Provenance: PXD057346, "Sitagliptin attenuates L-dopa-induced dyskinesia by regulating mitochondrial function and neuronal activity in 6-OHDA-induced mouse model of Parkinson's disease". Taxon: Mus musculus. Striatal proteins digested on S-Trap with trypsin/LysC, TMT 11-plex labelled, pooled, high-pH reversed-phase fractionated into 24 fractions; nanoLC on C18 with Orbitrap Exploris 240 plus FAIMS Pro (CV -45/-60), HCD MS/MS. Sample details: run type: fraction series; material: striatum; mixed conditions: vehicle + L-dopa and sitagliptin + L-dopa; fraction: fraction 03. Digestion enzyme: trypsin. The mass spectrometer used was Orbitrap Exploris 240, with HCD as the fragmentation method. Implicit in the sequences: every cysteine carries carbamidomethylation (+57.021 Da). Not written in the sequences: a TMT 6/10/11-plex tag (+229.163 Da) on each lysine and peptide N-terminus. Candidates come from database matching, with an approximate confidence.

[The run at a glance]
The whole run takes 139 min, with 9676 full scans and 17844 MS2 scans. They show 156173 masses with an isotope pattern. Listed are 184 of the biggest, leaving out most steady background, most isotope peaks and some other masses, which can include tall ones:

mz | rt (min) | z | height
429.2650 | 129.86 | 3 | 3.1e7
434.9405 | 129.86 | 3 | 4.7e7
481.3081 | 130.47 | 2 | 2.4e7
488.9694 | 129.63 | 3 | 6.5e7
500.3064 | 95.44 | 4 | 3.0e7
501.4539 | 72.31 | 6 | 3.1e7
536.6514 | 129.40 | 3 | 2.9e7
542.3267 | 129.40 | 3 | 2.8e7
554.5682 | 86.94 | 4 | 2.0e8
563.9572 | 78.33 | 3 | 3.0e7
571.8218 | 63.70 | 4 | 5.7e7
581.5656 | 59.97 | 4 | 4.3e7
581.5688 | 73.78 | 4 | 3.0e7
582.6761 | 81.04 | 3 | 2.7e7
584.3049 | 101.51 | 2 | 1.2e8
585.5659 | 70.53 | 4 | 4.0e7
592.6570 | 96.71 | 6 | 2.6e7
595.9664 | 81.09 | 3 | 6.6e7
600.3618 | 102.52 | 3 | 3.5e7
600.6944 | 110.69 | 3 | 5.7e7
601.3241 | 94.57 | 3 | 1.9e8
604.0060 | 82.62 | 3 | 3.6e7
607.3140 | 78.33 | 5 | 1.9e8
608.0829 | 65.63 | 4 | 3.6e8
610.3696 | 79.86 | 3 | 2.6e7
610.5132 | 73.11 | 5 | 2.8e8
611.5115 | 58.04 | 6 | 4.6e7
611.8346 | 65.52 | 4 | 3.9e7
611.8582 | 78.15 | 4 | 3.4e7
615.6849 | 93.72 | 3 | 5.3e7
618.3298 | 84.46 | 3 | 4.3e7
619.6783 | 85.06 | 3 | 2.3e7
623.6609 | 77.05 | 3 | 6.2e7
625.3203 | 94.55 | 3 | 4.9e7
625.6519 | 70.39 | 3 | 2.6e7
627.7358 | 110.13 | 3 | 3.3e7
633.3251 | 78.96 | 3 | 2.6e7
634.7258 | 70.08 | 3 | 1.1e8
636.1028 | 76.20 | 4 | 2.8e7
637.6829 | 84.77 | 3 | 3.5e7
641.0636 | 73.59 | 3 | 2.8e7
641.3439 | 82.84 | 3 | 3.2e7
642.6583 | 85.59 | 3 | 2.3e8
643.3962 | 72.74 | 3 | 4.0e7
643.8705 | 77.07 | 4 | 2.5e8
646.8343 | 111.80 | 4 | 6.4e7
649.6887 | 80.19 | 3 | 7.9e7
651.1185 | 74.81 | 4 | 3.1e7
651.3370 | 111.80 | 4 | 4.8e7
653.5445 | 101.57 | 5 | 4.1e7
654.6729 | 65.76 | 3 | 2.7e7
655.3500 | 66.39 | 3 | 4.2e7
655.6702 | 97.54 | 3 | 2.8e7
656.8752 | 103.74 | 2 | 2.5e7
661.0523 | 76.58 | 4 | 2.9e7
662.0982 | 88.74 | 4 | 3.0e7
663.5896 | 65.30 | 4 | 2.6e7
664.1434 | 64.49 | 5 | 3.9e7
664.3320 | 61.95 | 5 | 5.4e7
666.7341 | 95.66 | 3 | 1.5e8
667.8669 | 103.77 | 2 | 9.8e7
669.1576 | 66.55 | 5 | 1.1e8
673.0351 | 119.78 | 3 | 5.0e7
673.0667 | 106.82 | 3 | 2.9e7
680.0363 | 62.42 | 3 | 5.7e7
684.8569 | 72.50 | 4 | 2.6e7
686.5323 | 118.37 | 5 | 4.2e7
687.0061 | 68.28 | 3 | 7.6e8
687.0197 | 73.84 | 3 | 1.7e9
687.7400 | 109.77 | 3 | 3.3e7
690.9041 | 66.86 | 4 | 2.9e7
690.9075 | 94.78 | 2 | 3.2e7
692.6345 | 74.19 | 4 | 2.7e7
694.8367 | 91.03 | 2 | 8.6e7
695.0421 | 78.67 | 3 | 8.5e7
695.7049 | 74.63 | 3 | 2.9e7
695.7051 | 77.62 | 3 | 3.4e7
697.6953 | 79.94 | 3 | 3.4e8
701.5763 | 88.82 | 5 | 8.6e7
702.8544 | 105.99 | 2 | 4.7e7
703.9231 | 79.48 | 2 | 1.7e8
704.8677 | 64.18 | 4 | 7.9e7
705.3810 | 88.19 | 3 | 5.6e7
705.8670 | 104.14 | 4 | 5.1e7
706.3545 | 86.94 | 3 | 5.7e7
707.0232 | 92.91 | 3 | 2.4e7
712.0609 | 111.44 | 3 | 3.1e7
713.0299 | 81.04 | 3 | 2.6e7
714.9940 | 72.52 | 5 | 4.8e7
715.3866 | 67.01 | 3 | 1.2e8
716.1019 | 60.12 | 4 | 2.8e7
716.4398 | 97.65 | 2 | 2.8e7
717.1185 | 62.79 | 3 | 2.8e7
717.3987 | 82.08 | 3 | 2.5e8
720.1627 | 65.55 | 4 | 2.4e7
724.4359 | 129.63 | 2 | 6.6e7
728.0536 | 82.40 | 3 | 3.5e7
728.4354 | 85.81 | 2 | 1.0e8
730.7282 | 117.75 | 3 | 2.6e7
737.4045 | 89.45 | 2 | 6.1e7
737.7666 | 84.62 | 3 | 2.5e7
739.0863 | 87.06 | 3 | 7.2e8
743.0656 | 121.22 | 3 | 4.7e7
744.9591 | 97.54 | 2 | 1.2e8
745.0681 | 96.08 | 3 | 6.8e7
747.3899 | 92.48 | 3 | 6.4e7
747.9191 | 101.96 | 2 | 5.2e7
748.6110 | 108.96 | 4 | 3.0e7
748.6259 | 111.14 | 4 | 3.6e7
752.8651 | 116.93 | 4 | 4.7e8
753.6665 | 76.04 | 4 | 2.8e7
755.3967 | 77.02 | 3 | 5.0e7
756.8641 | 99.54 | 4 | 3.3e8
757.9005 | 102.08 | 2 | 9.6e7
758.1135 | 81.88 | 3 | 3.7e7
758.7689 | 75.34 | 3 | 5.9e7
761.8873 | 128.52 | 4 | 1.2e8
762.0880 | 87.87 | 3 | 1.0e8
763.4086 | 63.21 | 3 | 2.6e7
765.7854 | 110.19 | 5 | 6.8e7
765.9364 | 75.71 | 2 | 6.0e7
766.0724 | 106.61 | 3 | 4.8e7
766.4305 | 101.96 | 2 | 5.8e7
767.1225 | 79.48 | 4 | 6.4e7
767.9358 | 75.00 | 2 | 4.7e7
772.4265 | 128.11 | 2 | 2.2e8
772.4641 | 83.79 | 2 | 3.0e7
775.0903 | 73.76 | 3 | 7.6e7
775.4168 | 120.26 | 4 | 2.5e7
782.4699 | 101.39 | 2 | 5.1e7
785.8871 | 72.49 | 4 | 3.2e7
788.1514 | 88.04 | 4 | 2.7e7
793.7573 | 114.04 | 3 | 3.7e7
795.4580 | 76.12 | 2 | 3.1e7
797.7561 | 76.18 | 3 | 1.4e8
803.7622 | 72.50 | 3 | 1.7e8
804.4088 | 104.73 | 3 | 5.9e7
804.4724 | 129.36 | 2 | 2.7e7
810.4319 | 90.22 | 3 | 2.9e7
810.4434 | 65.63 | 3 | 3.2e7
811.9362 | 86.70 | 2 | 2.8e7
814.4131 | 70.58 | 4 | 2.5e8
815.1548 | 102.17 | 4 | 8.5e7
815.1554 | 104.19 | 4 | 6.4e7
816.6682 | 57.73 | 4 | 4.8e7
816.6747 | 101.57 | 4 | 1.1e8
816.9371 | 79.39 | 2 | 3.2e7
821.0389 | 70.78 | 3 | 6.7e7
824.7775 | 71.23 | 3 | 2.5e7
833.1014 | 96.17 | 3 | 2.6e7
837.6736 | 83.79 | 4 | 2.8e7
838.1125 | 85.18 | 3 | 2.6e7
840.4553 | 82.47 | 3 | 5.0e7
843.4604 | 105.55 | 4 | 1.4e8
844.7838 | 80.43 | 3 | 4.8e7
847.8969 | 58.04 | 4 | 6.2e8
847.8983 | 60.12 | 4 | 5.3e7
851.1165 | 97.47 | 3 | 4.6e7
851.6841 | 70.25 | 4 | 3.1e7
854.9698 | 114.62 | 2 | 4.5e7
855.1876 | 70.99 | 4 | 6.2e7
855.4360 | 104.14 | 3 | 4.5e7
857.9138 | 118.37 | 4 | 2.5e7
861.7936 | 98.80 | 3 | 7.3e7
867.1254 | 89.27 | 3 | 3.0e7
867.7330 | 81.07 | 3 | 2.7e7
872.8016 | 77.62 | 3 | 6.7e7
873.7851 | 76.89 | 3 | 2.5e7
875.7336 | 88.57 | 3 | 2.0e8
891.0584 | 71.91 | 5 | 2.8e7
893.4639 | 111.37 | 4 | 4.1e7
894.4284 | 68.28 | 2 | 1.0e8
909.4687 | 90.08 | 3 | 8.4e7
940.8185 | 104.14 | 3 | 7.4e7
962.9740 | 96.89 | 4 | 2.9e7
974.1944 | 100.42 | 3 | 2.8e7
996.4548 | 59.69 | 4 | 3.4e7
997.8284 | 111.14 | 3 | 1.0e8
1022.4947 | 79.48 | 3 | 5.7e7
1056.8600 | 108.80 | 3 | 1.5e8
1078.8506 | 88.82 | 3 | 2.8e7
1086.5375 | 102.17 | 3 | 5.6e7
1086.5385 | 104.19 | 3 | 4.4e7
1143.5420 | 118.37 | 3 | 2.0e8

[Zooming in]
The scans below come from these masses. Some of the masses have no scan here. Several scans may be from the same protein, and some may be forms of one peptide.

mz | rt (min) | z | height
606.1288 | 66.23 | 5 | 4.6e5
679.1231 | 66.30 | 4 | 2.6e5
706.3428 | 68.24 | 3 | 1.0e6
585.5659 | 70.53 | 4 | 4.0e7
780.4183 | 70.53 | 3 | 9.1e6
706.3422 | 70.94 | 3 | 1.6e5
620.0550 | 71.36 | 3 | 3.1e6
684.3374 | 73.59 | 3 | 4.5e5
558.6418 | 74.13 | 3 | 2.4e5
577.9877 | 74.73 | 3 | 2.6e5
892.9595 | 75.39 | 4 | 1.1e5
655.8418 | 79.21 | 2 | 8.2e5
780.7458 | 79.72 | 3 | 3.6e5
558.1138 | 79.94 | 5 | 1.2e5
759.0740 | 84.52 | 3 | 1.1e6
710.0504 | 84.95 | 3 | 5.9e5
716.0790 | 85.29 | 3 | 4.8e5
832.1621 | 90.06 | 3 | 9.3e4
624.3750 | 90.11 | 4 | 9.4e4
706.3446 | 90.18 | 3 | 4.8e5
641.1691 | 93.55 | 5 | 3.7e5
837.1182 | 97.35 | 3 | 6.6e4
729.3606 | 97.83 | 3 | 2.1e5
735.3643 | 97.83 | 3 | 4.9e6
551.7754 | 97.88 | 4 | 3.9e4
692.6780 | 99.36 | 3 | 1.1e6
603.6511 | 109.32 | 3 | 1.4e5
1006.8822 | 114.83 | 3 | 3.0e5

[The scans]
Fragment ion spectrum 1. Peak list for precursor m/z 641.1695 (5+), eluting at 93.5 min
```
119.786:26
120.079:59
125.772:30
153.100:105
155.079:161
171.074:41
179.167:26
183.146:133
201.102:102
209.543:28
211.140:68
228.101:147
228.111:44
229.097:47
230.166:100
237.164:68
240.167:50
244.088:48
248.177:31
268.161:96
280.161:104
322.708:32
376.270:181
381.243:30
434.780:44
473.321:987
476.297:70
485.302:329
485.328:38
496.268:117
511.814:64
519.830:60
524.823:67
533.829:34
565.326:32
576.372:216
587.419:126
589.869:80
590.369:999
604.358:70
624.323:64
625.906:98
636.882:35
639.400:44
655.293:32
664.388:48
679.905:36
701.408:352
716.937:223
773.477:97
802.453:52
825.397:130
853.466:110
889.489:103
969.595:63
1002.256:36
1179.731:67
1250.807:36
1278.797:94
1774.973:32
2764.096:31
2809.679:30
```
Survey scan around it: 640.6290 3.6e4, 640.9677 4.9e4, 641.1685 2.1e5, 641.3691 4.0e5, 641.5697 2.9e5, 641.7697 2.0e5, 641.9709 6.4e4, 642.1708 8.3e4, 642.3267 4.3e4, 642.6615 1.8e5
Marked peaks: [(376.27, "y1"), (473.32, "y2"), (237.16, "y2^2"), (604.36, "y3"), (701.41, "y4"), (802.45, "y5"), (889.49, "y6"), (587.42, "b1"), (434.78, "b4^2"), (969.60, "b5"), (485.30, "b5^2"), (533.83, "b6^2"), (1179.73, "b7"), (590.37, "b7^2"), (1278.80, "b8"), (716.94, "b10^2"), (773.48, "b11^2"), (476.30, "b5-H2O^2"), (524.82, "b6-H2O^2"), (1250.81, "a8"), (155.08, "internal PG"), (183.15, "internal PL-CO"), (201.10, "internal PM-CO"), (211.14, "internal PL"), (229.10, "internal PM"), (244.09, "internal DQ"), (268.16, "internal PGL"), (381.24, "internal PGLL"), (496.27, "internal PSTPL"), (624.32, "internal PGLLDQ"), (230.17, "cleaved tag")]
Best match: KPPSTPLVPGLLDQSNPLSTPMPK
Estimated probability: 0.99
Other contenders: none

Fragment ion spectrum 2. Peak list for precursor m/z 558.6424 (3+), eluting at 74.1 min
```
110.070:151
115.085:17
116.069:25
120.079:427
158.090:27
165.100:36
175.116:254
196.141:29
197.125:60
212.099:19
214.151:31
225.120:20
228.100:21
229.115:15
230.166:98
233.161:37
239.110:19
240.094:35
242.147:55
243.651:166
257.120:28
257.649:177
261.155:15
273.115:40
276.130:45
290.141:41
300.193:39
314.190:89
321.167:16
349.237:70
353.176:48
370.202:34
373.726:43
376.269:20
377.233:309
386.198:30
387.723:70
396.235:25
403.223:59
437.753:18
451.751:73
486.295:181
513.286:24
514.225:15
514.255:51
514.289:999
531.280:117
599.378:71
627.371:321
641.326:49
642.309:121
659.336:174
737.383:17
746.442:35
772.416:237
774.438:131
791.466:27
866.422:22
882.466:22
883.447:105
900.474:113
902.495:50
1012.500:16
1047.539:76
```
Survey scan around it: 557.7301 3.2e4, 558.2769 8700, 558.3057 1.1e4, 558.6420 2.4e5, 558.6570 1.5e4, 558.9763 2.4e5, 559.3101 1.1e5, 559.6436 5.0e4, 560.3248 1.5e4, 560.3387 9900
Marked peaks: [(175.12, "y1"), (290.14, "y2"), (403.22, "y3"), (531.28, "y4"), (659.34, "y5"), (772.42, "y6"), (900.47, "y7"), (1047.54, "y8"), (377.23, "b1"), (514.29, "b2"), (257.65, "b2^2"), (627.37, "b3"), (314.19, "b3^2"), (774.44, "b4"), (387.72, "b4^2"), (902.50, "b5"), (451.75, "b5^2"), (158.09, "y1-NH3"), (273.12, "y2-NH3"), (386.20, "y3-NH3"), (514.26, "y4-NH3"), (641.33, "y5-H2O"), (642.31, "y5-NH3"), (321.17, "y5-H2O^2"), (882.47, "y7-H2O"), (883.45, "y7-NH3"), (349.24, "a1"), (486.30, "a2"), (599.38, "a3"), (746.44, "a4"), (214.15, "internal QL-CO"), (229.12, "internal LD"), (233.16, "internal LF-CO"), (242.15, "internal QL"), (257.12, "internal QQ"), (261.16, "internal LF"), (276.13, "internal FQ"), (370.20, "internal QLQ"), (110.07, "imm. H"), (120.08, "imm. F"), (230.17, "cleaved tag")]
Best match: FHLFQLQQLDR
Estimated probability: 0.99
Other contenders: none

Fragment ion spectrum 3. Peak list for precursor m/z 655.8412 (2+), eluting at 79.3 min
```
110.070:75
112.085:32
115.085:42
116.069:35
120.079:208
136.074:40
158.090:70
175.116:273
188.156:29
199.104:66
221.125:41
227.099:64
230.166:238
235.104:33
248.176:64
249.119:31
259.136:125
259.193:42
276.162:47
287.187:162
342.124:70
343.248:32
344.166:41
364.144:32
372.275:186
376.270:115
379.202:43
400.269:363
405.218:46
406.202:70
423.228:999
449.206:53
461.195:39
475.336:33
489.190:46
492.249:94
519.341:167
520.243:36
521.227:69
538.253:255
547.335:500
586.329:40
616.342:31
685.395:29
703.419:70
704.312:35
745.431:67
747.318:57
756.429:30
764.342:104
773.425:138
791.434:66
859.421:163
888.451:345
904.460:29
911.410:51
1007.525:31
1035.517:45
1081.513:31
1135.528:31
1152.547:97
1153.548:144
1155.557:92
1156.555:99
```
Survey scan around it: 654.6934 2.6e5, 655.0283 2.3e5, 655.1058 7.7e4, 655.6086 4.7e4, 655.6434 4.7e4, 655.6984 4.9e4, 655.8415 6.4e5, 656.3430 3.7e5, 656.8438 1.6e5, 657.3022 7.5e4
Marked peaks: no ion series assigned
Best match: none found

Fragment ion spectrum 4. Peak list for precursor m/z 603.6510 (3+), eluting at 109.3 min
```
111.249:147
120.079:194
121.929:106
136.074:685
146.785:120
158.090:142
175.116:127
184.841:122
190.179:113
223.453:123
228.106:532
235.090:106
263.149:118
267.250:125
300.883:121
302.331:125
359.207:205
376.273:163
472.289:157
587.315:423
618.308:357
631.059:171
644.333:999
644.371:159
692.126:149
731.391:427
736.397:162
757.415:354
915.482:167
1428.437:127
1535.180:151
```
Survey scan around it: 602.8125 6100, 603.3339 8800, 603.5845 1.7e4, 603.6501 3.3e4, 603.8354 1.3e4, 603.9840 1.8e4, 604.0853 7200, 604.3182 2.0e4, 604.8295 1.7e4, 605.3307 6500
Marked peaks: [(175.12, "y1"), (618.31, "y5"), (731.39, "y6"), (359.21, "b1"), (472.29, "b2"), (587.32, "b3"), (644.33, "b4"), (757.42, "b5"), (915.48, "b7"), (158.09, "y1-NH3"), (136.07, "imm. Y")]
Best match: EIN[Deamidated]GLASYLENLSR
Estimated probability: 0.99
Other contenders: none

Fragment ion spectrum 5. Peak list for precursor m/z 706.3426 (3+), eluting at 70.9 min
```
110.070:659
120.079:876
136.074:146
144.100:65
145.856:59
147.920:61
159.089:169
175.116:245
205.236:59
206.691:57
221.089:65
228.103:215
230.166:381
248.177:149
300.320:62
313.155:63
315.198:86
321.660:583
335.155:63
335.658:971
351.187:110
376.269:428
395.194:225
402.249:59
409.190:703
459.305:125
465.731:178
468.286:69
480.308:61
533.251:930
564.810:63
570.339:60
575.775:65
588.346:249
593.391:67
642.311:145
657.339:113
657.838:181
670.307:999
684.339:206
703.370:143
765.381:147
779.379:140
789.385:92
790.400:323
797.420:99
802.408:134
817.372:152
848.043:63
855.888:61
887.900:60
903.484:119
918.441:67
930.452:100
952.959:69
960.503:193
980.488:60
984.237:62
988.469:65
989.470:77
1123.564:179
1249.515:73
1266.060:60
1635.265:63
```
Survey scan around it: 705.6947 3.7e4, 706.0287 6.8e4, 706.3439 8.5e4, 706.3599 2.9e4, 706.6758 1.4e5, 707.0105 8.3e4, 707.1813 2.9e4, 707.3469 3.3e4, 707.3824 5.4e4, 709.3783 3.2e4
Marked peaks: [(376.27, "y1"), (533.25, "b3"), (670.31, "b4"), (335.66, "b4^2"), (817.37, "b5"), (409.19, "b5^2"), (930.45, "b6"), (465.73, "b6^2"), (575.78, "b8^2"), (459.31, "y2-CH4SO"), (588.35, "y3-CH4SO"), (703.37, "y4-CH4SO"), (790.40, "y5-CH4SO"), (903.48, "y6-CH4SO"), (960.50, "y7-CH4SO"), (1123.56, "y8-CH4SO"), (642.31, "y9-NH3^2"), (221.09, "internal YG"), (110.07, "imm. H"), (120.08, "imm. F"), (136.07, "imm. Y"), (230.17, "cleaved tag")]
Best match: GMDHFLYGLSDEM[Oxidation]K
Estimated probability: 0.90
Other contenders: none

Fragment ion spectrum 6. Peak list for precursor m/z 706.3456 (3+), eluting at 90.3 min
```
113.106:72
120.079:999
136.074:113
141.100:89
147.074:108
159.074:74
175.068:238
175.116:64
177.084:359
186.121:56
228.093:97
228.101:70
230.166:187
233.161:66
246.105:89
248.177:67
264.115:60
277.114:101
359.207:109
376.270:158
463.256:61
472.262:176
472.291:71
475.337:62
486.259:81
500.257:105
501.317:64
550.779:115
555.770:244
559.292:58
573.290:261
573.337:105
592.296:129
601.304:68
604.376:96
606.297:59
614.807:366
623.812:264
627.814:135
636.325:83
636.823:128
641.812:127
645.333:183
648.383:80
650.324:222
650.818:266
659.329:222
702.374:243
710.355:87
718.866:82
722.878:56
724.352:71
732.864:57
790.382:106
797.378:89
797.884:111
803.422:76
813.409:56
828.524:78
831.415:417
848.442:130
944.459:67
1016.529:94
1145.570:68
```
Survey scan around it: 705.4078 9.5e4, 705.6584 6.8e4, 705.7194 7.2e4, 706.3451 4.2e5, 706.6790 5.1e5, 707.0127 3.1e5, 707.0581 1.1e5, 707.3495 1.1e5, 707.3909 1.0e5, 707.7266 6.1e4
Marked peaks: [(175.12, "y1"), (550.78, "y10^2"), (614.81, "y12^2"), (790.38, "b6"), (944.46, "b8"), (636.82, "b11^2"), (606.30, "y12-NH3^2"), (627.81, "b11-H2O^2"), (797.88, "b14-H2O^2"), (230.17, "cleaved tag")]
Best match: M[Oxidation]AAAAEPGARTWPGSGSPR at M+2
Estimated probability: 0.30
Other contenders: none

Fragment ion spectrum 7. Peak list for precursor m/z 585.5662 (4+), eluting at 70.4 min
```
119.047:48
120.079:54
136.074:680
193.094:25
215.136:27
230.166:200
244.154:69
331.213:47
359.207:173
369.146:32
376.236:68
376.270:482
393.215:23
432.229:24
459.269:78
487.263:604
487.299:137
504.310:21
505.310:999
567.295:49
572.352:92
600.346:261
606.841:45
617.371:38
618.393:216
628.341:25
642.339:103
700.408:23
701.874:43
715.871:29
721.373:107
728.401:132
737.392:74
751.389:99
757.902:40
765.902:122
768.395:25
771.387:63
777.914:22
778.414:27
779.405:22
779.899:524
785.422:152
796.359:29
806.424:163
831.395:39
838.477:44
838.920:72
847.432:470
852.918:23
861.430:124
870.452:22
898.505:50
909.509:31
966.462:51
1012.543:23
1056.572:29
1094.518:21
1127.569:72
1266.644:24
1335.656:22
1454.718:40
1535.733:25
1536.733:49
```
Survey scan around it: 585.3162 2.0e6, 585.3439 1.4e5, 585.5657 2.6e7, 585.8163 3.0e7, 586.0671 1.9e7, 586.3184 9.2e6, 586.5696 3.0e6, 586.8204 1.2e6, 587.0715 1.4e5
Marked peaks: [(376.27, "y1"), (505.31, "y2"), (618.39, "y3"), (838.48, "y5"), (909.51, "y6"), (1056.57, "y7"), (606.84, "y8^2"), (721.37, "y10^2"), (777.91, "y11^2"), (806.42, "y12^2"), (870.45, "y13^2"), (359.21, "b1"), (487.26, "b2"), (600.35, "b3"), (728.40, "b4"), (785.42, "b5"), (898.51, "b6"), (1012.54, "b7"), (1127.57, "b8"), (642.34, "b9^2"), (715.87, "b10^2"), (751.39, "b11^2"), (779.90, "b12^2"), (861.43, "b13^2"), (487.30, "y2-H2O"), (244.15, "y2-H2O^2"), (768.40, "b5-NH3"), (1266.64, "b9-NH3"), (771.39, "b12-NH3^2"), (852.92, "b13-NH3^2"), (331.21, "a1"), (459.27, "a2"), (572.35, "a3"), (700.41, "a4"), (432.23, "internal RFAG"), (120.08, "imm. F"), (136.07, "imm. Y"), (230.17, "cleaved tag"), (778.41, "y11^2 isotope")]
Best match: EQLQGLNDRFAGYIEK
Estimated probability: 0.99
Other contenders: none

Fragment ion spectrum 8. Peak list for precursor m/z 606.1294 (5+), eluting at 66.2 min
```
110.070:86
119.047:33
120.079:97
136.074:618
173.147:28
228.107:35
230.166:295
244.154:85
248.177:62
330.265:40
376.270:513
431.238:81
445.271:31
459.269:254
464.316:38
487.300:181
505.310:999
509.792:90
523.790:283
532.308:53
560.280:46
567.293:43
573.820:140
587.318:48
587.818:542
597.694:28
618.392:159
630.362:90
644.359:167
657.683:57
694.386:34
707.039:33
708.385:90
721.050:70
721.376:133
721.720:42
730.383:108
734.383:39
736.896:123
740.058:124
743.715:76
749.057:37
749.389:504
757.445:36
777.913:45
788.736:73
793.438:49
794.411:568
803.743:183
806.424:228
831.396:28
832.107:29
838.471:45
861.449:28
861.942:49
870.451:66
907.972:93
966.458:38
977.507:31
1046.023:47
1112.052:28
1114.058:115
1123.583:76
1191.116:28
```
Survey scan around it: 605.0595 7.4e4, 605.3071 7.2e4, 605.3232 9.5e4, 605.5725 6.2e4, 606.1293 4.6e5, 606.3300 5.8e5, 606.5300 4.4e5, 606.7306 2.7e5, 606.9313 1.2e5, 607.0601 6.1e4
Compared with scan 7, the neutral mass is about 687.37 Da heavier. The peaks in common include scan 7's y1, y2, y3, y5, y10^2, y11^2, y12^2 and y13^2. Shifted by that mass, divided by the ion's charge: that scan's b12^2 to 1123.58 (b16^2 here).
Marked peaks: [(376.27, "y1"), (505.31, "y2"), (618.39, "y3"), (838.47, "y5"), (721.38, "y10^2"), (777.91, "y11^2"), (806.42, "y12^2"), (870.45, "y13^2"), (431.24, "b2"), (560.28, "b3"), (459.27, "b4^2"), (523.79, "b5^2"), (587.82, "b6^2"), (644.36, "b7^2"), (708.39, "b8^2"), (736.90, "b9^2"), (793.44, "b10^2"), (907.97, "b12^2"), (657.68, "b13^3"), (730.38, "b15^3"), (1123.58, "b16^2"), (749.39, "b16^3"), (803.74, "b17^3"), (487.30, "y2-H2O"), (244.15, "y2-H2O^2"), (861.45, "y13-H2O^2"), (861.94, "y13-NH3^2"), (977.51, "b13-NH3^2"), (120.08, "imm. F"), (136.07, "imm. Y"), (230.17, "cleaved tag")]
Best match: SNEKEQLQGLNDRFAGYIEK
Estimated probability: 0.99
Other contenders: none

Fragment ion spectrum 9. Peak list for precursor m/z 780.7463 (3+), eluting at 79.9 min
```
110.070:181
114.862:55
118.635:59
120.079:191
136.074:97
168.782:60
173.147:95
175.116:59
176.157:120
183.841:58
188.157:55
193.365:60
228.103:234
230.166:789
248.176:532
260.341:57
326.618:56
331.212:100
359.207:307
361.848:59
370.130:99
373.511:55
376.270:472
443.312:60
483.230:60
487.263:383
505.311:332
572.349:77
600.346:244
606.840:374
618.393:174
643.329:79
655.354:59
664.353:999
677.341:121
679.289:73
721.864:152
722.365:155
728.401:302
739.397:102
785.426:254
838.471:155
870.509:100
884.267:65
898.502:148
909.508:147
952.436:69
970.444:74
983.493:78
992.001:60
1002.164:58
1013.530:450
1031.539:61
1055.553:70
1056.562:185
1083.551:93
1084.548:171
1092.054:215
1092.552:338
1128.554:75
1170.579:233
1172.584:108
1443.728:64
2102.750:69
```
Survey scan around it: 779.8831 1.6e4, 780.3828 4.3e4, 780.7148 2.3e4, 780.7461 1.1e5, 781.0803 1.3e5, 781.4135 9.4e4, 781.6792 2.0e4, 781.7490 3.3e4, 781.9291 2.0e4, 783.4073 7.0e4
Compared with scan 7, this peptide measures about 0.98 Da heavier. Recurring here: that scan's b5, b6, y1, y2, y3, y5, y6 and y8^2. Moved by the same mass, divided by the ion's charge: that scan's b7 to 1013.53, b8 to 1128.55, y10^2 to 721.86.
Marked peaks: [(376.27, "y1"), (505.31, "y2"), (618.39, "y3"), (838.47, "y5"), (909.51, "y6"), (606.84, "y8^2"), (664.35, "y9^2"), (721.86, "y10^2"), (359.21, "b1"), (487.26, "b2"), (600.35, "b3"), (728.40, "b4"), (785.43, "b5"), (898.50, "b6"), (1013.53, "b7"), (1128.55, "b8"), (655.35, "y9-H2O^2"), (331.21, "a1"), (572.35, "a3"), (870.51, "a6"), (120.08, "imm. F"), (136.07, "imm. Y"), (230.17, "cleaved tag"), (722.37, "y10^2 isotope")]
Best match: EQLQGLN[Deamidated]DRFAGYIEK
Estimated probability: 0.99
Other contenders: none

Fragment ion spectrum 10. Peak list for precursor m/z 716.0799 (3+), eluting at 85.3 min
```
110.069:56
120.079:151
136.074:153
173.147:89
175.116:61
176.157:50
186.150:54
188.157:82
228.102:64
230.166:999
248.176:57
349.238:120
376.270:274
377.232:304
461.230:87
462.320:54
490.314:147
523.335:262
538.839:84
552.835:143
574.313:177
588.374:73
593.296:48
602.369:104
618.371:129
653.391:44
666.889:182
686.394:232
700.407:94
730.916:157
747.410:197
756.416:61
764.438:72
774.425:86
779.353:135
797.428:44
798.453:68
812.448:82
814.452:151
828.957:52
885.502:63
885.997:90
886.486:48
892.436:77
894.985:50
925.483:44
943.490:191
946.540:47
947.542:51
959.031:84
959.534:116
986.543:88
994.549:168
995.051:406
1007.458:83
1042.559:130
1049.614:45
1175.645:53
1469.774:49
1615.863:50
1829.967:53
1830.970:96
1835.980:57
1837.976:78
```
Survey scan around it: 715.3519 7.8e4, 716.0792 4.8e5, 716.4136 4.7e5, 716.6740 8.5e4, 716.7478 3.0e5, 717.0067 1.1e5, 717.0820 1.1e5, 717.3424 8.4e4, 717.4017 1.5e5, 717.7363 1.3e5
Marked peaks: [(376.27, "y1"), (523.34, "y2"), (686.39, "y3"), (814.45, "y4"), (943.49, "y5"), (1042.56, "y6"), (700.41, "y7^2"), (828.96, "y9^2"), (885.50, "y10^2"), (377.23, "b1"), (490.31, "b2"), (618.37, "b3"), (747.41, "b4"), (552.84, "b5^2"), (602.37, "b6^2"), (666.89, "b7^2"), (730.92, "b8^2"), (812.45, "b9^2"), (797.43, "y4-NH3"), (925.48, "y5-H2O"), (756.42, "y8-NH3^2"), (349.24, "a1"), (462.32, "a2"), (120.08, "imm. F"), (136.07, "imm. Y"), (230.17, "cleaved tag"), (886.00, "y10^2 isotope")]
Best match: FLQEKVEQYFK
Estimated probability: 0.99
Other contenders: none

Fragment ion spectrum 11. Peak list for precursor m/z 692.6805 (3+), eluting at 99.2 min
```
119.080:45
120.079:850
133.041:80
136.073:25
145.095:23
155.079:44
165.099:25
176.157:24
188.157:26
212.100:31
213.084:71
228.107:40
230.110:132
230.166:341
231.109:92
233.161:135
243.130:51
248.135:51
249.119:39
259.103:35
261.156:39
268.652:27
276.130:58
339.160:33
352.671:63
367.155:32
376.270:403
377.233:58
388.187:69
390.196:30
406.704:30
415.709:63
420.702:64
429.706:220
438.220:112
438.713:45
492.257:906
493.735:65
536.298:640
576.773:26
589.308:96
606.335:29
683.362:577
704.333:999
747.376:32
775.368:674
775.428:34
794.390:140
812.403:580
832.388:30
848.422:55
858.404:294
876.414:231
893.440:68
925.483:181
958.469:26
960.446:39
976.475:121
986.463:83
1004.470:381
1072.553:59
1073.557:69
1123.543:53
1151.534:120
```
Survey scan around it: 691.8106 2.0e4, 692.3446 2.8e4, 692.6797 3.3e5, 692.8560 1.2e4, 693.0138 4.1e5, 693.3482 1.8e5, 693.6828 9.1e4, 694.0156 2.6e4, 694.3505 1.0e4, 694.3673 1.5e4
Marked peaks: [(376.27, "y1"), (536.30, "y2"), (268.65, "y2^2"), (683.36, "y3"), (812.40, "y4"), (406.70, "y4^2"), (925.48, "y5"), (1072.55, "y6"), (377.23, "b1"), (492.26, "b2"), (589.31, "b3"), (704.33, "b4"), (775.37, "b5"), (876.41, "b6"), (1004.47, "b7"), (1151.53, "b8"), (794.39, "y4-H2O"), (858.40, "b6-H2O"), (986.46, "b7-H2O"), (747.38, "a5"), (848.42, "a6"), (976.48, "a7"), (1123.54, "a8"), (212.10, "internal TQ-H2O"), (213.08, "internal DP"), (230.11, "internal TQ"), (233.16, "internal FI-CO"), (243.13, "internal IE"), (248.14, "internal QF-CO"), (261.16, "internal FI"), (276.13, "internal QF"), (390.20, "internal FIE"), (120.08, "imm. F"), (133.04, "imm. C(cam)"), (230.17, "cleaved tag"), (1073.56, "y6 isotope")]
Best match: FDPDATQFIEFCK
Estimated probability: 0.99
Other contenders: none

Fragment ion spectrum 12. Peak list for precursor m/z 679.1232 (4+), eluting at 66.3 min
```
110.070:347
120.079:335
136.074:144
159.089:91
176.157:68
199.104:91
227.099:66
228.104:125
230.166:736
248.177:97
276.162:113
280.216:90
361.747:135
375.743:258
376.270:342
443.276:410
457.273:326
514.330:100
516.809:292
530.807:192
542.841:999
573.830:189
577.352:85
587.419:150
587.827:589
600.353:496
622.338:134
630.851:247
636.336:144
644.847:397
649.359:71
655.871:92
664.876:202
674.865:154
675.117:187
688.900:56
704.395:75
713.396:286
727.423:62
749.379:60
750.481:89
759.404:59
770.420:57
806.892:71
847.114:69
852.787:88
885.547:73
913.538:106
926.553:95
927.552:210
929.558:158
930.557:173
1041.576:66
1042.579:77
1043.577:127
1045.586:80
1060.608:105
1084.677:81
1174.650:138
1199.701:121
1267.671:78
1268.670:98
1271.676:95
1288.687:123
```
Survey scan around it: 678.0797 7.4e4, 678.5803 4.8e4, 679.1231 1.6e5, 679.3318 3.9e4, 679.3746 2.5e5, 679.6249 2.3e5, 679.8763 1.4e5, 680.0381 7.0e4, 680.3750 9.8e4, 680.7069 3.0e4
Marked peaks: [(376.27, "y1"), (514.33, "y4^2"), (1084.68, "y5"), (542.84, "y5^2"), (1199.70, "y6"), (600.35, "y6^2"), (664.88, "y7^2"), (713.40, "y8^2"), (770.42, "y9^2"), (587.42, "b1"), (750.48, "b2"), (375.74, "b2^2"), (913.54, "b3"), (457.27, "b3^2"), (1060.61, "b4"), (530.81, "b4^2"), (1174.65, "b5"), (587.83, "b5^2"), (1288.69, "b6"), (644.85, "b6^2"), (655.87, "y7-H2O^2"), (704.40, "y8-H2O^2"), (1043.58, "b4-NH3"), (636.34, "b6-NH3^2"), (749.38, "b8-NH3^2"), (806.89, "b9-NH3^2"), (885.55, "a3"), (674.87, "precursor-NH3^4"), (199.10, "internal PE-CO"), (227.10, "internal PE"), (120.08, "imm. F"), (136.07, "imm. Y"), (230.17, "cleaved tag"), (675.12, "precursor-NH3^4 isotope")]
Best match: KYYFNNPEDGFFKK
Estimated probability: 0.99
Other contenders: none

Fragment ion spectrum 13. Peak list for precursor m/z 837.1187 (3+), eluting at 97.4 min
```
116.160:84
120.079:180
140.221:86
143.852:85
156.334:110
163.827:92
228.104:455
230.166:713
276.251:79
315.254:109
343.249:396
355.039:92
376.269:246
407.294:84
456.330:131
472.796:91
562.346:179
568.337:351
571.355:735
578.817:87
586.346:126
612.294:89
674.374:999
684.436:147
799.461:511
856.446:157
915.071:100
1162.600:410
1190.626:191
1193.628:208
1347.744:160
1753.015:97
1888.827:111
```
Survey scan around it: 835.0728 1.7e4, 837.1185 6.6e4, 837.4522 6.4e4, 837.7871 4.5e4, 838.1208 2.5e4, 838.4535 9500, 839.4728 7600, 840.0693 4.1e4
Marked peaks: [(376.27, "y1"), (562.35, "y2"), (568.34, "y5^2"), (1347.74, "y7"), (674.37, "y7^2"), (343.25, "b1"), (456.33, "b2"), (571.36, "b3"), (684.44, "b4"), (799.46, "b5"), (1162.60, "b8"), (315.25, "a1"), (120.08, "imm. F"), (230.17, "cleaved tag")]
Best match: LIN[Deamidated]IDFTDPDESKWK
Estimated probability: 0.99
Other contenders: none

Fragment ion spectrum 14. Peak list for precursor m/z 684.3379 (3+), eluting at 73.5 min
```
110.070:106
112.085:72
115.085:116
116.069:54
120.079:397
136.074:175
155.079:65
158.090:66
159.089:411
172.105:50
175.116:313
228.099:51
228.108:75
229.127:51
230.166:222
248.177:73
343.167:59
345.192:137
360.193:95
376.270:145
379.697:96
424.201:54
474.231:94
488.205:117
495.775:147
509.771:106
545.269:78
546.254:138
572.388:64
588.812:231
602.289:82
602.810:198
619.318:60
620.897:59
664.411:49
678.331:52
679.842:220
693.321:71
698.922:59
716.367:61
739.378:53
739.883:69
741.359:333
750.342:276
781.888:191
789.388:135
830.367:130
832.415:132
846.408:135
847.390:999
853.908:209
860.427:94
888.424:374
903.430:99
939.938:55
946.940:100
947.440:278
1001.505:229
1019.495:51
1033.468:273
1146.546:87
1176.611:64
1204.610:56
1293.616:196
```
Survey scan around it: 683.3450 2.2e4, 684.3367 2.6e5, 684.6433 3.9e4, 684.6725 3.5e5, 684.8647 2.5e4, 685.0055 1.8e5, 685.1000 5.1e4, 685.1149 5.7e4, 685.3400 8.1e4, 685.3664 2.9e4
Marked peaks: [(175.12, "y1"), (360.19, "y3"), (546.25, "y5"), (693.32, "y6"), (750.34, "y7"), (847.39, "y8"), (424.20, "y8^2"), (1033.47, "y9"), (1146.55, "y10"), (1293.62, "y11"), (789.39, "y14^2"), (853.91, "y15^2"), (345.19, "b1"), (474.23, "b2"), (545.27, "b3"), (602.29, "b4"), (379.70, "b5^2"), (509.77, "b7^2"), (1204.61, "b8"), (602.81, "b8^2"), (679.84, "b10^2"), (781.89, "b12^2"), (846.41, "b13^2"), (903.43, "b14^2"), (158.09, "y1-NH3"), (229.13, "y2-NH3"), (343.17, "y3-NH3"), (830.37, "y8-NH3"), (741.36, "b5-NH3"), (888.42, "b6-NH3"), (1001.51, "b7-NH3"), (1176.61, "a8"), (678.33, "precursor-H2O^3"), (155.08, "internal PG"), (488.21, "internal PGFGE"), (112.09, "imm. R-NH3"), (120.08, "imm. F"), (159.09, "imm. W"), (230.17, "cleaved tag")]
Best match: DEAGRFLWPGFGENAR
Estimated probability: 0.99
Other contenders: none

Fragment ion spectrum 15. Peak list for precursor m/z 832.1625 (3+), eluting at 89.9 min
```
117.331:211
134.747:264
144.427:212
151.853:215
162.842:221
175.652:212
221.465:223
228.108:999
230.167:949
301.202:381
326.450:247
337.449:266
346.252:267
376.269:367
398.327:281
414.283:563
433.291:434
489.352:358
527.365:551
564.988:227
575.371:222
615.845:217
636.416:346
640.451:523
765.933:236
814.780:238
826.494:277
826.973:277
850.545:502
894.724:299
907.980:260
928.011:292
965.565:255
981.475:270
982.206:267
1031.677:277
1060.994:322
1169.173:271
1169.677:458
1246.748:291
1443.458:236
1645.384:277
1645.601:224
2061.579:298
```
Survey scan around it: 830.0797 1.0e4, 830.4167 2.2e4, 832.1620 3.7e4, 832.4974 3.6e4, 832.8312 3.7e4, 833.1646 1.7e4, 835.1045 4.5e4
Marked peaks: [(376.27, "y1"), (489.35, "y2"), (636.42, "y3"), (850.55, "y5"), (965.57, "y6"), (826.97, "y10^2"), (928.01, "y12^2"), (301.20, "b1"), (414.28, "b2"), (527.37, "b3"), (640.45, "b4"), (230.17, "cleaved tag")]
Best match: ALLLTTSNKEDTLFLK
Estimated probability: 0.99
Other contenders: none

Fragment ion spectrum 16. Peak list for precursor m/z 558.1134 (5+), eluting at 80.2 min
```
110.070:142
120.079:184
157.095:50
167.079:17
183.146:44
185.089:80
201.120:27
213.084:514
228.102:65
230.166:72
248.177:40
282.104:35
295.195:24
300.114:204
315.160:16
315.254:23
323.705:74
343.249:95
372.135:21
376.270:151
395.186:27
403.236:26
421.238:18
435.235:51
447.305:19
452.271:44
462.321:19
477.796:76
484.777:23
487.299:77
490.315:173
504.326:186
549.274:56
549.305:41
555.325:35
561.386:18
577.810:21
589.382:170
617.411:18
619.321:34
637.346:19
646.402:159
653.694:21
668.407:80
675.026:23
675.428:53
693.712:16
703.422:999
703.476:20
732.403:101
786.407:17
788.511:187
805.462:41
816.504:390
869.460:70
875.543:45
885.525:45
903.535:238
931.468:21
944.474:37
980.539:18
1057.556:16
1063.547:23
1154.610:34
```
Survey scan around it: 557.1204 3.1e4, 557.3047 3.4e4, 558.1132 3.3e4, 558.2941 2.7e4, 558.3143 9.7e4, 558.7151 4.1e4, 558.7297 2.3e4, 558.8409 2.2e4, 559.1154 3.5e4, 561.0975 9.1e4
Marked peaks: no ion series assigned
Best match: no confident match

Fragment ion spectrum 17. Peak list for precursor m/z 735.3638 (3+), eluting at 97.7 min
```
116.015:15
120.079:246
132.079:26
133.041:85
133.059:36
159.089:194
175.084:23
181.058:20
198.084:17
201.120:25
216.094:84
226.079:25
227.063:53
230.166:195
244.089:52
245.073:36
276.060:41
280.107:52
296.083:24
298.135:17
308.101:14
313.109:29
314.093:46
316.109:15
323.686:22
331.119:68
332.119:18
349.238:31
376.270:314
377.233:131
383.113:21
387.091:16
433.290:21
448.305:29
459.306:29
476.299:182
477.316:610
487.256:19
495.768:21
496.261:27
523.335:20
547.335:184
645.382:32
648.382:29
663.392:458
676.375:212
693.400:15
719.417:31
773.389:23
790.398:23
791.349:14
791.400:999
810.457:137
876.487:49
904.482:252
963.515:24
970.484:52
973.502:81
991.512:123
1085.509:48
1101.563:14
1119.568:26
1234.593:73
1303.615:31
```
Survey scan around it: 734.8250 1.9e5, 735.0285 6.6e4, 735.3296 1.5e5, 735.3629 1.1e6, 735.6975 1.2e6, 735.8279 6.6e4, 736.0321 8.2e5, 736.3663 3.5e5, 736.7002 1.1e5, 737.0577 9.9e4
Marked peaks: [(376.27, "y1"), (477.32, "y2"), (663.39, "y3"), (810.46, "y4"), (970.48, "y5"), (1085.51, "y6"), (377.23, "b1"), (476.30, "b2"), (547.34, "b3"), (676.38, "b4"), (791.40, "b5"), (904.48, "b6"), (991.51, "b7"), (1119.57, "b8"), (1234.59, "b9"), (459.31, "y2-H2O"), (645.38, "y3-H2O"), (323.69, "y3-NH3^2"), (773.39, "b5-H2O"), (973.50, "b7-H2O"), (1101.56, "b8-H2O"), (349.24, "a1"), (448.31, "a2"), (648.38, "a4"), (876.49, "a6"), (963.52, "a7"), (198.08, "internal SQ-H2O"), (201.12, "internal LS"), (216.09, "internal SQ"), (227.06, "internal ED-H2O"), (244.09, "internal QD"), (245.07, "internal ED"), (276.06, "internal DC"), (280.11, "internal CF-CO"), (308.10, "internal CF"), (313.11, "internal SQD-H2O"), (316.11, "internal AED"), (331.12, "internal SQD"), (120.08, "imm. F"), (133.04, "imm. C(cam)"), (159.09, "imm. W"), (230.17, "cleaved tag")]
Best match: FVAEDLSQDCFWTK
Estimated probability: 0.99
Other contenders: none

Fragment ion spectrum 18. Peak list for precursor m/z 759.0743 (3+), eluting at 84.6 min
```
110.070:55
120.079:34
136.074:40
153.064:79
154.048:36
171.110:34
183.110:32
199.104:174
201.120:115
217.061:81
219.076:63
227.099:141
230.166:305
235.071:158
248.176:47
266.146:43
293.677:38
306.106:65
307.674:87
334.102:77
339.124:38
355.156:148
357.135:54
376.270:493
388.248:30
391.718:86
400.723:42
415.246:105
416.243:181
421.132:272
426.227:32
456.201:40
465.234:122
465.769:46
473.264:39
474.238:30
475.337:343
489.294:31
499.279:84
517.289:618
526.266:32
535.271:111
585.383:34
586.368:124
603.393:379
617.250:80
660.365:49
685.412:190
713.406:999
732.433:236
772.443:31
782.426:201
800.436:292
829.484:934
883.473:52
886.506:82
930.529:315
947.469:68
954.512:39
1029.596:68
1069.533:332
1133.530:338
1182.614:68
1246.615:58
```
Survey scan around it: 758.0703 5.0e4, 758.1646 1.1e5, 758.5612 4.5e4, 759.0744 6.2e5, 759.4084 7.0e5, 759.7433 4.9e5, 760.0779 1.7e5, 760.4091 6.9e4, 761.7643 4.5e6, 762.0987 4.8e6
Marked peaks: [(376.27, "y1"), (475.34, "y2"), (603.39, "y3"), (732.43, "y4"), (829.48, "y5"), (415.25, "y5^2"), (930.53, "y6"), (465.77, "y6^2"), (1029.60, "y7"), (416.24, "b1"), (517.29, "b2"), (713.41, "b4"), (800.44, "b5"), (947.47, "b6"), (1133.53, "b8"), (1246.62, "b9"), (585.38, "y3-H2O"), (586.37, "y3-NH3"), (499.28, "b2-H2O"), (782.43, "b5-H2O"), (883.47, "b6-CH4SO"), (954.51, "b7-CH4SO"), (1069.53, "b8-CH4SO"), (1182.61, "b9-CH4SO"), (388.25, "a1"), (489.29, "a2"), (685.41, "a4"), (772.44, "a5"), (171.11, "internal TP-CO"), (183.11, "internal VT-H2O"), (199.10, "internal TP"), (201.12, "internal VT"), (217.06, "internal SM[Oxidation]-H2O"), (219.08, "internal M[Oxidation]A"), (227.10, "internal PE"), (235.07, "internal SM[Oxidation]"), (306.11, "internal SM[Oxidation]A"), (334.10, "internal M[Oxidation]AD"), (355.16, "internal PEQ"), (421.13, "internal SM[Oxidation]AD"), (456.20, "internal TPEQ"), (617.25, "internal PVSM[Oxidation]AD"), (230.17, "cleaved tag")]
Best match: WTPVSM[Oxidation]ADLVTPEQVK
Estimated probability: 0.99
Other contenders: none

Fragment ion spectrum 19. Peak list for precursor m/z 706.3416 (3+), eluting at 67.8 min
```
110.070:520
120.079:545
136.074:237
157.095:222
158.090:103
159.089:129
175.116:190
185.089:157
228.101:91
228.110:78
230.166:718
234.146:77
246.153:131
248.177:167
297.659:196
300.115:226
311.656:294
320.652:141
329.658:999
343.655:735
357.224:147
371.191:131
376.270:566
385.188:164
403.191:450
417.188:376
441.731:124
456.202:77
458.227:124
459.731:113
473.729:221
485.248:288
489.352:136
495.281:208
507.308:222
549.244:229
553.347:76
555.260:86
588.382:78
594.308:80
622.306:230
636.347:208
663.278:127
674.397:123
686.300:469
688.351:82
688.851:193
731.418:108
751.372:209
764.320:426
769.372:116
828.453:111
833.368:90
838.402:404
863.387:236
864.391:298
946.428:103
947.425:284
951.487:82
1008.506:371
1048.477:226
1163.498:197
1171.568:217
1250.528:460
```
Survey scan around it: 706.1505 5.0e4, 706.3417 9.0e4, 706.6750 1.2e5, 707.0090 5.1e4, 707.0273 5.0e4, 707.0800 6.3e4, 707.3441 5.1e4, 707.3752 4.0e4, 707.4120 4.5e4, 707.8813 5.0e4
Marked peaks: [(376.27, "y1"), (507.31, "y2"), (636.35, "y3"), (751.37, "y4"), (838.40, "y5"), (951.49, "y6"), (1008.51, "y7"), (1171.57, "y8"), (549.24, "b3"), (686.30, "b4"), (343.66, "b4^2"), (833.37, "b5"), (417.19, "b5^2"), (473.73, "b6^2"), (555.26, "b7^2"), (485.25, "b3-CH4SO"), (622.31, "b4-CH4SO"), (769.37, "b5-CH4SO"), (110.07, "imm. H"), (120.08, "imm. F"), (136.07, "imm. Y"), (230.17, "cleaved tag")]
Best match: GM[Oxidation]DHFLYGLSDEMK
Estimated probability: 0.99
Other contenders: none

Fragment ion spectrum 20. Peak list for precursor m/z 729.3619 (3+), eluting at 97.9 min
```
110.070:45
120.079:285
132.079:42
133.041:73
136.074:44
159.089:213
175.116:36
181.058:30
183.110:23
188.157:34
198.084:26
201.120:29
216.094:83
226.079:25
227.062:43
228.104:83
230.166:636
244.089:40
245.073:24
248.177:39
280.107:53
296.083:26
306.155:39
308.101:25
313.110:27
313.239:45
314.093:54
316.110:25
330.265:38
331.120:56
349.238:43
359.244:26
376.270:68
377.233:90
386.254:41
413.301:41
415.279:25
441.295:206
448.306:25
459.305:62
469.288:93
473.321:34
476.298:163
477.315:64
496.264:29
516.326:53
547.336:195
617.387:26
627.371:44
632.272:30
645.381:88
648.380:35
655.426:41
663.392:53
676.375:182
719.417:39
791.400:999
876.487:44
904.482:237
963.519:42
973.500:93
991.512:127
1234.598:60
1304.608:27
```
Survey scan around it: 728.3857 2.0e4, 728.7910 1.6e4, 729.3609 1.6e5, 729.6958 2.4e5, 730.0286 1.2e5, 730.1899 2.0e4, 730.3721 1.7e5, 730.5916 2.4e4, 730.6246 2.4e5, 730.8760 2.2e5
Marked peaks: no ion series assigned
Best match: no reliable match

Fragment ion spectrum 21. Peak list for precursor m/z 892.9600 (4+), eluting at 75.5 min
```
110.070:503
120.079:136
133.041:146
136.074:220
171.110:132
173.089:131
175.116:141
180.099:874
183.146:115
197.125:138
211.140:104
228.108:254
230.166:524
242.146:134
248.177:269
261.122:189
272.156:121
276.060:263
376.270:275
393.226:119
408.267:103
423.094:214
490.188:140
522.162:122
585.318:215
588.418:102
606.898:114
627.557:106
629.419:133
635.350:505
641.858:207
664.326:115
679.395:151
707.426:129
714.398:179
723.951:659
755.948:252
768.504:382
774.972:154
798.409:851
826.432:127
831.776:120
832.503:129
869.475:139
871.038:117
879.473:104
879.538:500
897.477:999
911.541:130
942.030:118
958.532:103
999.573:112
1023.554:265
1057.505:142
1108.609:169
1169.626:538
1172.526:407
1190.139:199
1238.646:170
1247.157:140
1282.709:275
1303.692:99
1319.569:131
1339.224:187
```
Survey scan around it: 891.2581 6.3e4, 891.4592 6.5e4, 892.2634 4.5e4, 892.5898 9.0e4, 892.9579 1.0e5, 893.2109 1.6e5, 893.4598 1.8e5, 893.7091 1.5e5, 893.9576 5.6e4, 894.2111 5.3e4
Marked peaks: [(376.27, "y1"), (588.42, "y3"), (832.50, "y5"), (707.43, "y8^2"), (755.95, "y9^2"), (911.54, "y12^2"), (393.23, "b1"), (635.35, "b3"), (798.41, "b4"), (897.48, "b5"), (1057.51, "b6"), (1172.53, "b7"), (1319.57, "b8"), (768.50, "y5-CH4SO"), (723.95, "y9-CH4SO^2"), (879.54, "y12-CH4SO^2"), (1190.14, "y17-H2O^2"), (879.47, "b5-H2O"), (423.09, "internal CDM[Oxidation]"), (522.16, "internal VCDM[Oxidation]"), (679.40, "internal PHSK"), (110.07, "imm. H"), (133.04, "imm. C(cam)"), (136.07, "imm. Y"), (230.17, "cleaved tag")]
Best match: YIEYVCDM[Oxidation]VAEEPITPHSKPM[Oxidation]LVK
Estimated probability: 0.99
Other contenders: none

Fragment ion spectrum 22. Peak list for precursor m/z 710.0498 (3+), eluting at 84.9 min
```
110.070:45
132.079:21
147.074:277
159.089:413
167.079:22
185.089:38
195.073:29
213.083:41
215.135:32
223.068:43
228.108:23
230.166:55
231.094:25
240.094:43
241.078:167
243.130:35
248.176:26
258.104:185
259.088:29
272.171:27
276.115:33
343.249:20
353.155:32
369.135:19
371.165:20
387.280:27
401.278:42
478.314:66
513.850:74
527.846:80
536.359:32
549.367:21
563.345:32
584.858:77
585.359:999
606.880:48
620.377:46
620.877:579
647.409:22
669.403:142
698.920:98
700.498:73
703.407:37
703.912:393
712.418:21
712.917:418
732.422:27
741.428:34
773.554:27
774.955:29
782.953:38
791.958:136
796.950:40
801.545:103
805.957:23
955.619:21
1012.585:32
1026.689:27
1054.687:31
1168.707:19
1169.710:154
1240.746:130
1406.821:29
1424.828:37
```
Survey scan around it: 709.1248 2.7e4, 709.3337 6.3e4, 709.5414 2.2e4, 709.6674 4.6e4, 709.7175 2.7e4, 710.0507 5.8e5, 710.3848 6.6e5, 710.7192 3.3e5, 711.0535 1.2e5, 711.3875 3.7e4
Marked peaks: [(147.07, "y1"), (276.12, "y2"), (343.25, "b1"), (700.50, "b2"), (801.55, "b3"), (401.28, "b3^2"), (955.62, "b5"), (478.31, "b5^2"), (1054.69, "b6"), (527.85, "b6^2"), (1169.71, "b7"), (585.36, "b7^2"), (1240.75, "b8"), (620.88, "b8^2"), (669.40, "b9^2"), (1424.83, "b10"), (712.92, "b10^2"), (805.96, "b11^2"), (258.10, "y2-H2O"), (259.09, "y2-NH3"), (1406.82, "b10-H2O"), (703.91, "b10-H2O^2"), (796.95, "b11-H2O^2"), (773.55, "a3"), (1026.69, "a6"), (167.08, "internal PS-H2O"), (185.09, "internal PS"), (215.14, "internal LE-CO"), (243.13, "internal LE"), (353.16, "internal PSW-H2O"), (371.17, "internal PSW"), (159.09, "imm. W"), (230.17, "cleaved tag")]
Best match: LKTPGVDAPSWLEEQ
Estimated probability: 0.99
Other contenders: none

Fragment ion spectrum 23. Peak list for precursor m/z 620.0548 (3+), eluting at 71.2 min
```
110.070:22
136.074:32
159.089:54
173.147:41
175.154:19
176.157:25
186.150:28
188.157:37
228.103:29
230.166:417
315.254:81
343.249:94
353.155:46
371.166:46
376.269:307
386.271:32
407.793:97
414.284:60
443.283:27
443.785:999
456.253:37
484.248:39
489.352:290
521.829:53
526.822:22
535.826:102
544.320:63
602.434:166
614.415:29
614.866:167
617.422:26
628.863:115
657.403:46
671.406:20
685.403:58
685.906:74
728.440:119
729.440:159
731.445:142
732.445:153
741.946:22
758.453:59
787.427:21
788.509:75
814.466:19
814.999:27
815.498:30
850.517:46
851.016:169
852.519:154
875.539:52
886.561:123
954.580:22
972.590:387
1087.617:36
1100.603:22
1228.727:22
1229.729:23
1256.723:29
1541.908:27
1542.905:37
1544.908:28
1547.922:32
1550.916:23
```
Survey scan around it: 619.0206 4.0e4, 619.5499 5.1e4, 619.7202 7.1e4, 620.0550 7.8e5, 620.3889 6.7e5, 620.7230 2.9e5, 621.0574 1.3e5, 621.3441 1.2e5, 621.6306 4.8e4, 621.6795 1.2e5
Marked peaks: [(376.27, "y1"), (489.35, "y2"), (602.43, "y3"), (788.51, "y4"), (875.54, "y5"), (972.59, "y6"), (1087.62, "y7"), (758.45, "y9^2"), (343.25, "b1"), (414.28, "b2"), (386.27, "b3^2"), (886.56, "b4"), (443.79, "b4^2"), (535.83, "b6^2"), (1256.72, "b7"), (628.86, "b7^2"), (685.40, "b8^2"), (741.95, "b9^2"), (954.58, "y6-H2O"), (526.82, "b6-H2O^2"), (315.25, "a1"), (1228.73, "a7"), (353.16, "internal PSW-H2O"), (371.17, "internal PSW"), (484.25, "internal PSWI"), (544.32, "internal AKD"), (159.09, "imm. W"), (230.17, "cleaved tag"), (685.91, "b8^2 isotope"), (1229.73, "a7 isotope")]
Best match: IAKDPSWIIK
Estimated probability: 0.99
Other contenders: none

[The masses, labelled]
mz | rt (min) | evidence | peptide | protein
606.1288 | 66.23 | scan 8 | SNEKEQLQGLNDRFAGYIEK | Nefm
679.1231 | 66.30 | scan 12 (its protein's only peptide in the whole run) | KYYFNNPEDGFFKK | Emc3 (rests on one peptide)
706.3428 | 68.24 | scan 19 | GM[Oxidation]DHFLYGLSDEMK | Pitrm1
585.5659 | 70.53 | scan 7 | EQLQGLNDRFAGYIEK | Nefm
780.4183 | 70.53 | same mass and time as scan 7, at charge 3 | EQLQGLNDRFAGYIEK | Nefm
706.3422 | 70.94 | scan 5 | GMDHFLYGLSDEM[Oxidation]K | Pitrm1
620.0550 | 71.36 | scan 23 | IAKDPSWIIK | Pitrm1
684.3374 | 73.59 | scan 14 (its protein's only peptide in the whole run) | DEAGRFLWPGFGENAR | Pck2 (rests on one peptide)
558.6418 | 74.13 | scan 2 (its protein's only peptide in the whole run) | FHLFQLQQLDR | Cul9 (rests on one peptide)
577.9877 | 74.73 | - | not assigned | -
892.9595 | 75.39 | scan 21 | YIEYVCDM[Oxidation]VAEEPITPHSKPM[Oxidation]LVK | Gak
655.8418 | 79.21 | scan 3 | not assigned | -
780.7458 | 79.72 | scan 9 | EQLQGLN[Deamidated]DRFAGYIEK | Nefm
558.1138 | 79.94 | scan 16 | not assigned | -
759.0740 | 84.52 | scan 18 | WTPVSM[Oxidation]ADLVTPEQVK | Gak
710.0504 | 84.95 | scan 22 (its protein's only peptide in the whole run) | LKTPGVDAPSWLEEQ | Arfip1 (rests on one peptide)
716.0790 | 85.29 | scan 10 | FLQEKVEQYFK | Pitrm1
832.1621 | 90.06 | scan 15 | ALLLTTSNKEDTLFLK | Tax1bp1
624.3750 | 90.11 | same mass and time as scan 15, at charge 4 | ALLLTTSNKEDTLFLK | Tax1bp1
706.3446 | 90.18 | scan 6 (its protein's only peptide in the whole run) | M[Oxidation]AAAAEPGARTWPGSGSPR at M+2 (only a guess) | Dgkq, if the peptide is right (rests on one peptide)
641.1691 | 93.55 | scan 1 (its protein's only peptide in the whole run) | KPPSTPLVPGLLDQSNPLSTPMPK | Gtf3c2 (rests on one peptide)
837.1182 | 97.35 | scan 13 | LIN[Deamidated]IDFTDPDESKWK | Prep
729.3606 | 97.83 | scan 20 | not assigned | -
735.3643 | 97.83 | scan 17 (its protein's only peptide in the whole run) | FVAEDLSQDCFWTK | Diaph1 (rests on one peptide)
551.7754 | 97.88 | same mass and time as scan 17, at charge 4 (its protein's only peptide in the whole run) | FVAEDLSQDCFWTK | Diaph1 (rests on one peptide)
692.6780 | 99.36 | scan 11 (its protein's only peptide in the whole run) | FDPDATQFIEFCK | Scn2a (or a close relative) (rests on one peptide)
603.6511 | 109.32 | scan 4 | EIN[Deamidated]GLASYLENLSR | Tax1bp1
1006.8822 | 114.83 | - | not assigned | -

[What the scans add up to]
- Scans 4 and 15: 2 peptides of Tax1-binding protein 1 homolog (Tax1bp1, Q3UKC1). These scans cover residues 338-353 and 599-612 of its 814 residues.
- Scans 5, 10, 19 and 23: 3 peptides of Presequence protease, mitochondrial (Pitrm1, Q8K411). These scans cover residues 484-494, 972-985 and 1027-1036 of its 1036 residues.
- Scans 7, 8 and 9: 2 peptides of Neurofilament medium polypeptide (Nefm, P08553). These scans cover residues 97-116 of its 848 residues.
- Scans 18 and 21: 2 peptides of Cyclin-G-associated kinase (Gak, Q99KY4). These scans cover residues 553-576 and 1243-1258 of its 1305 residues.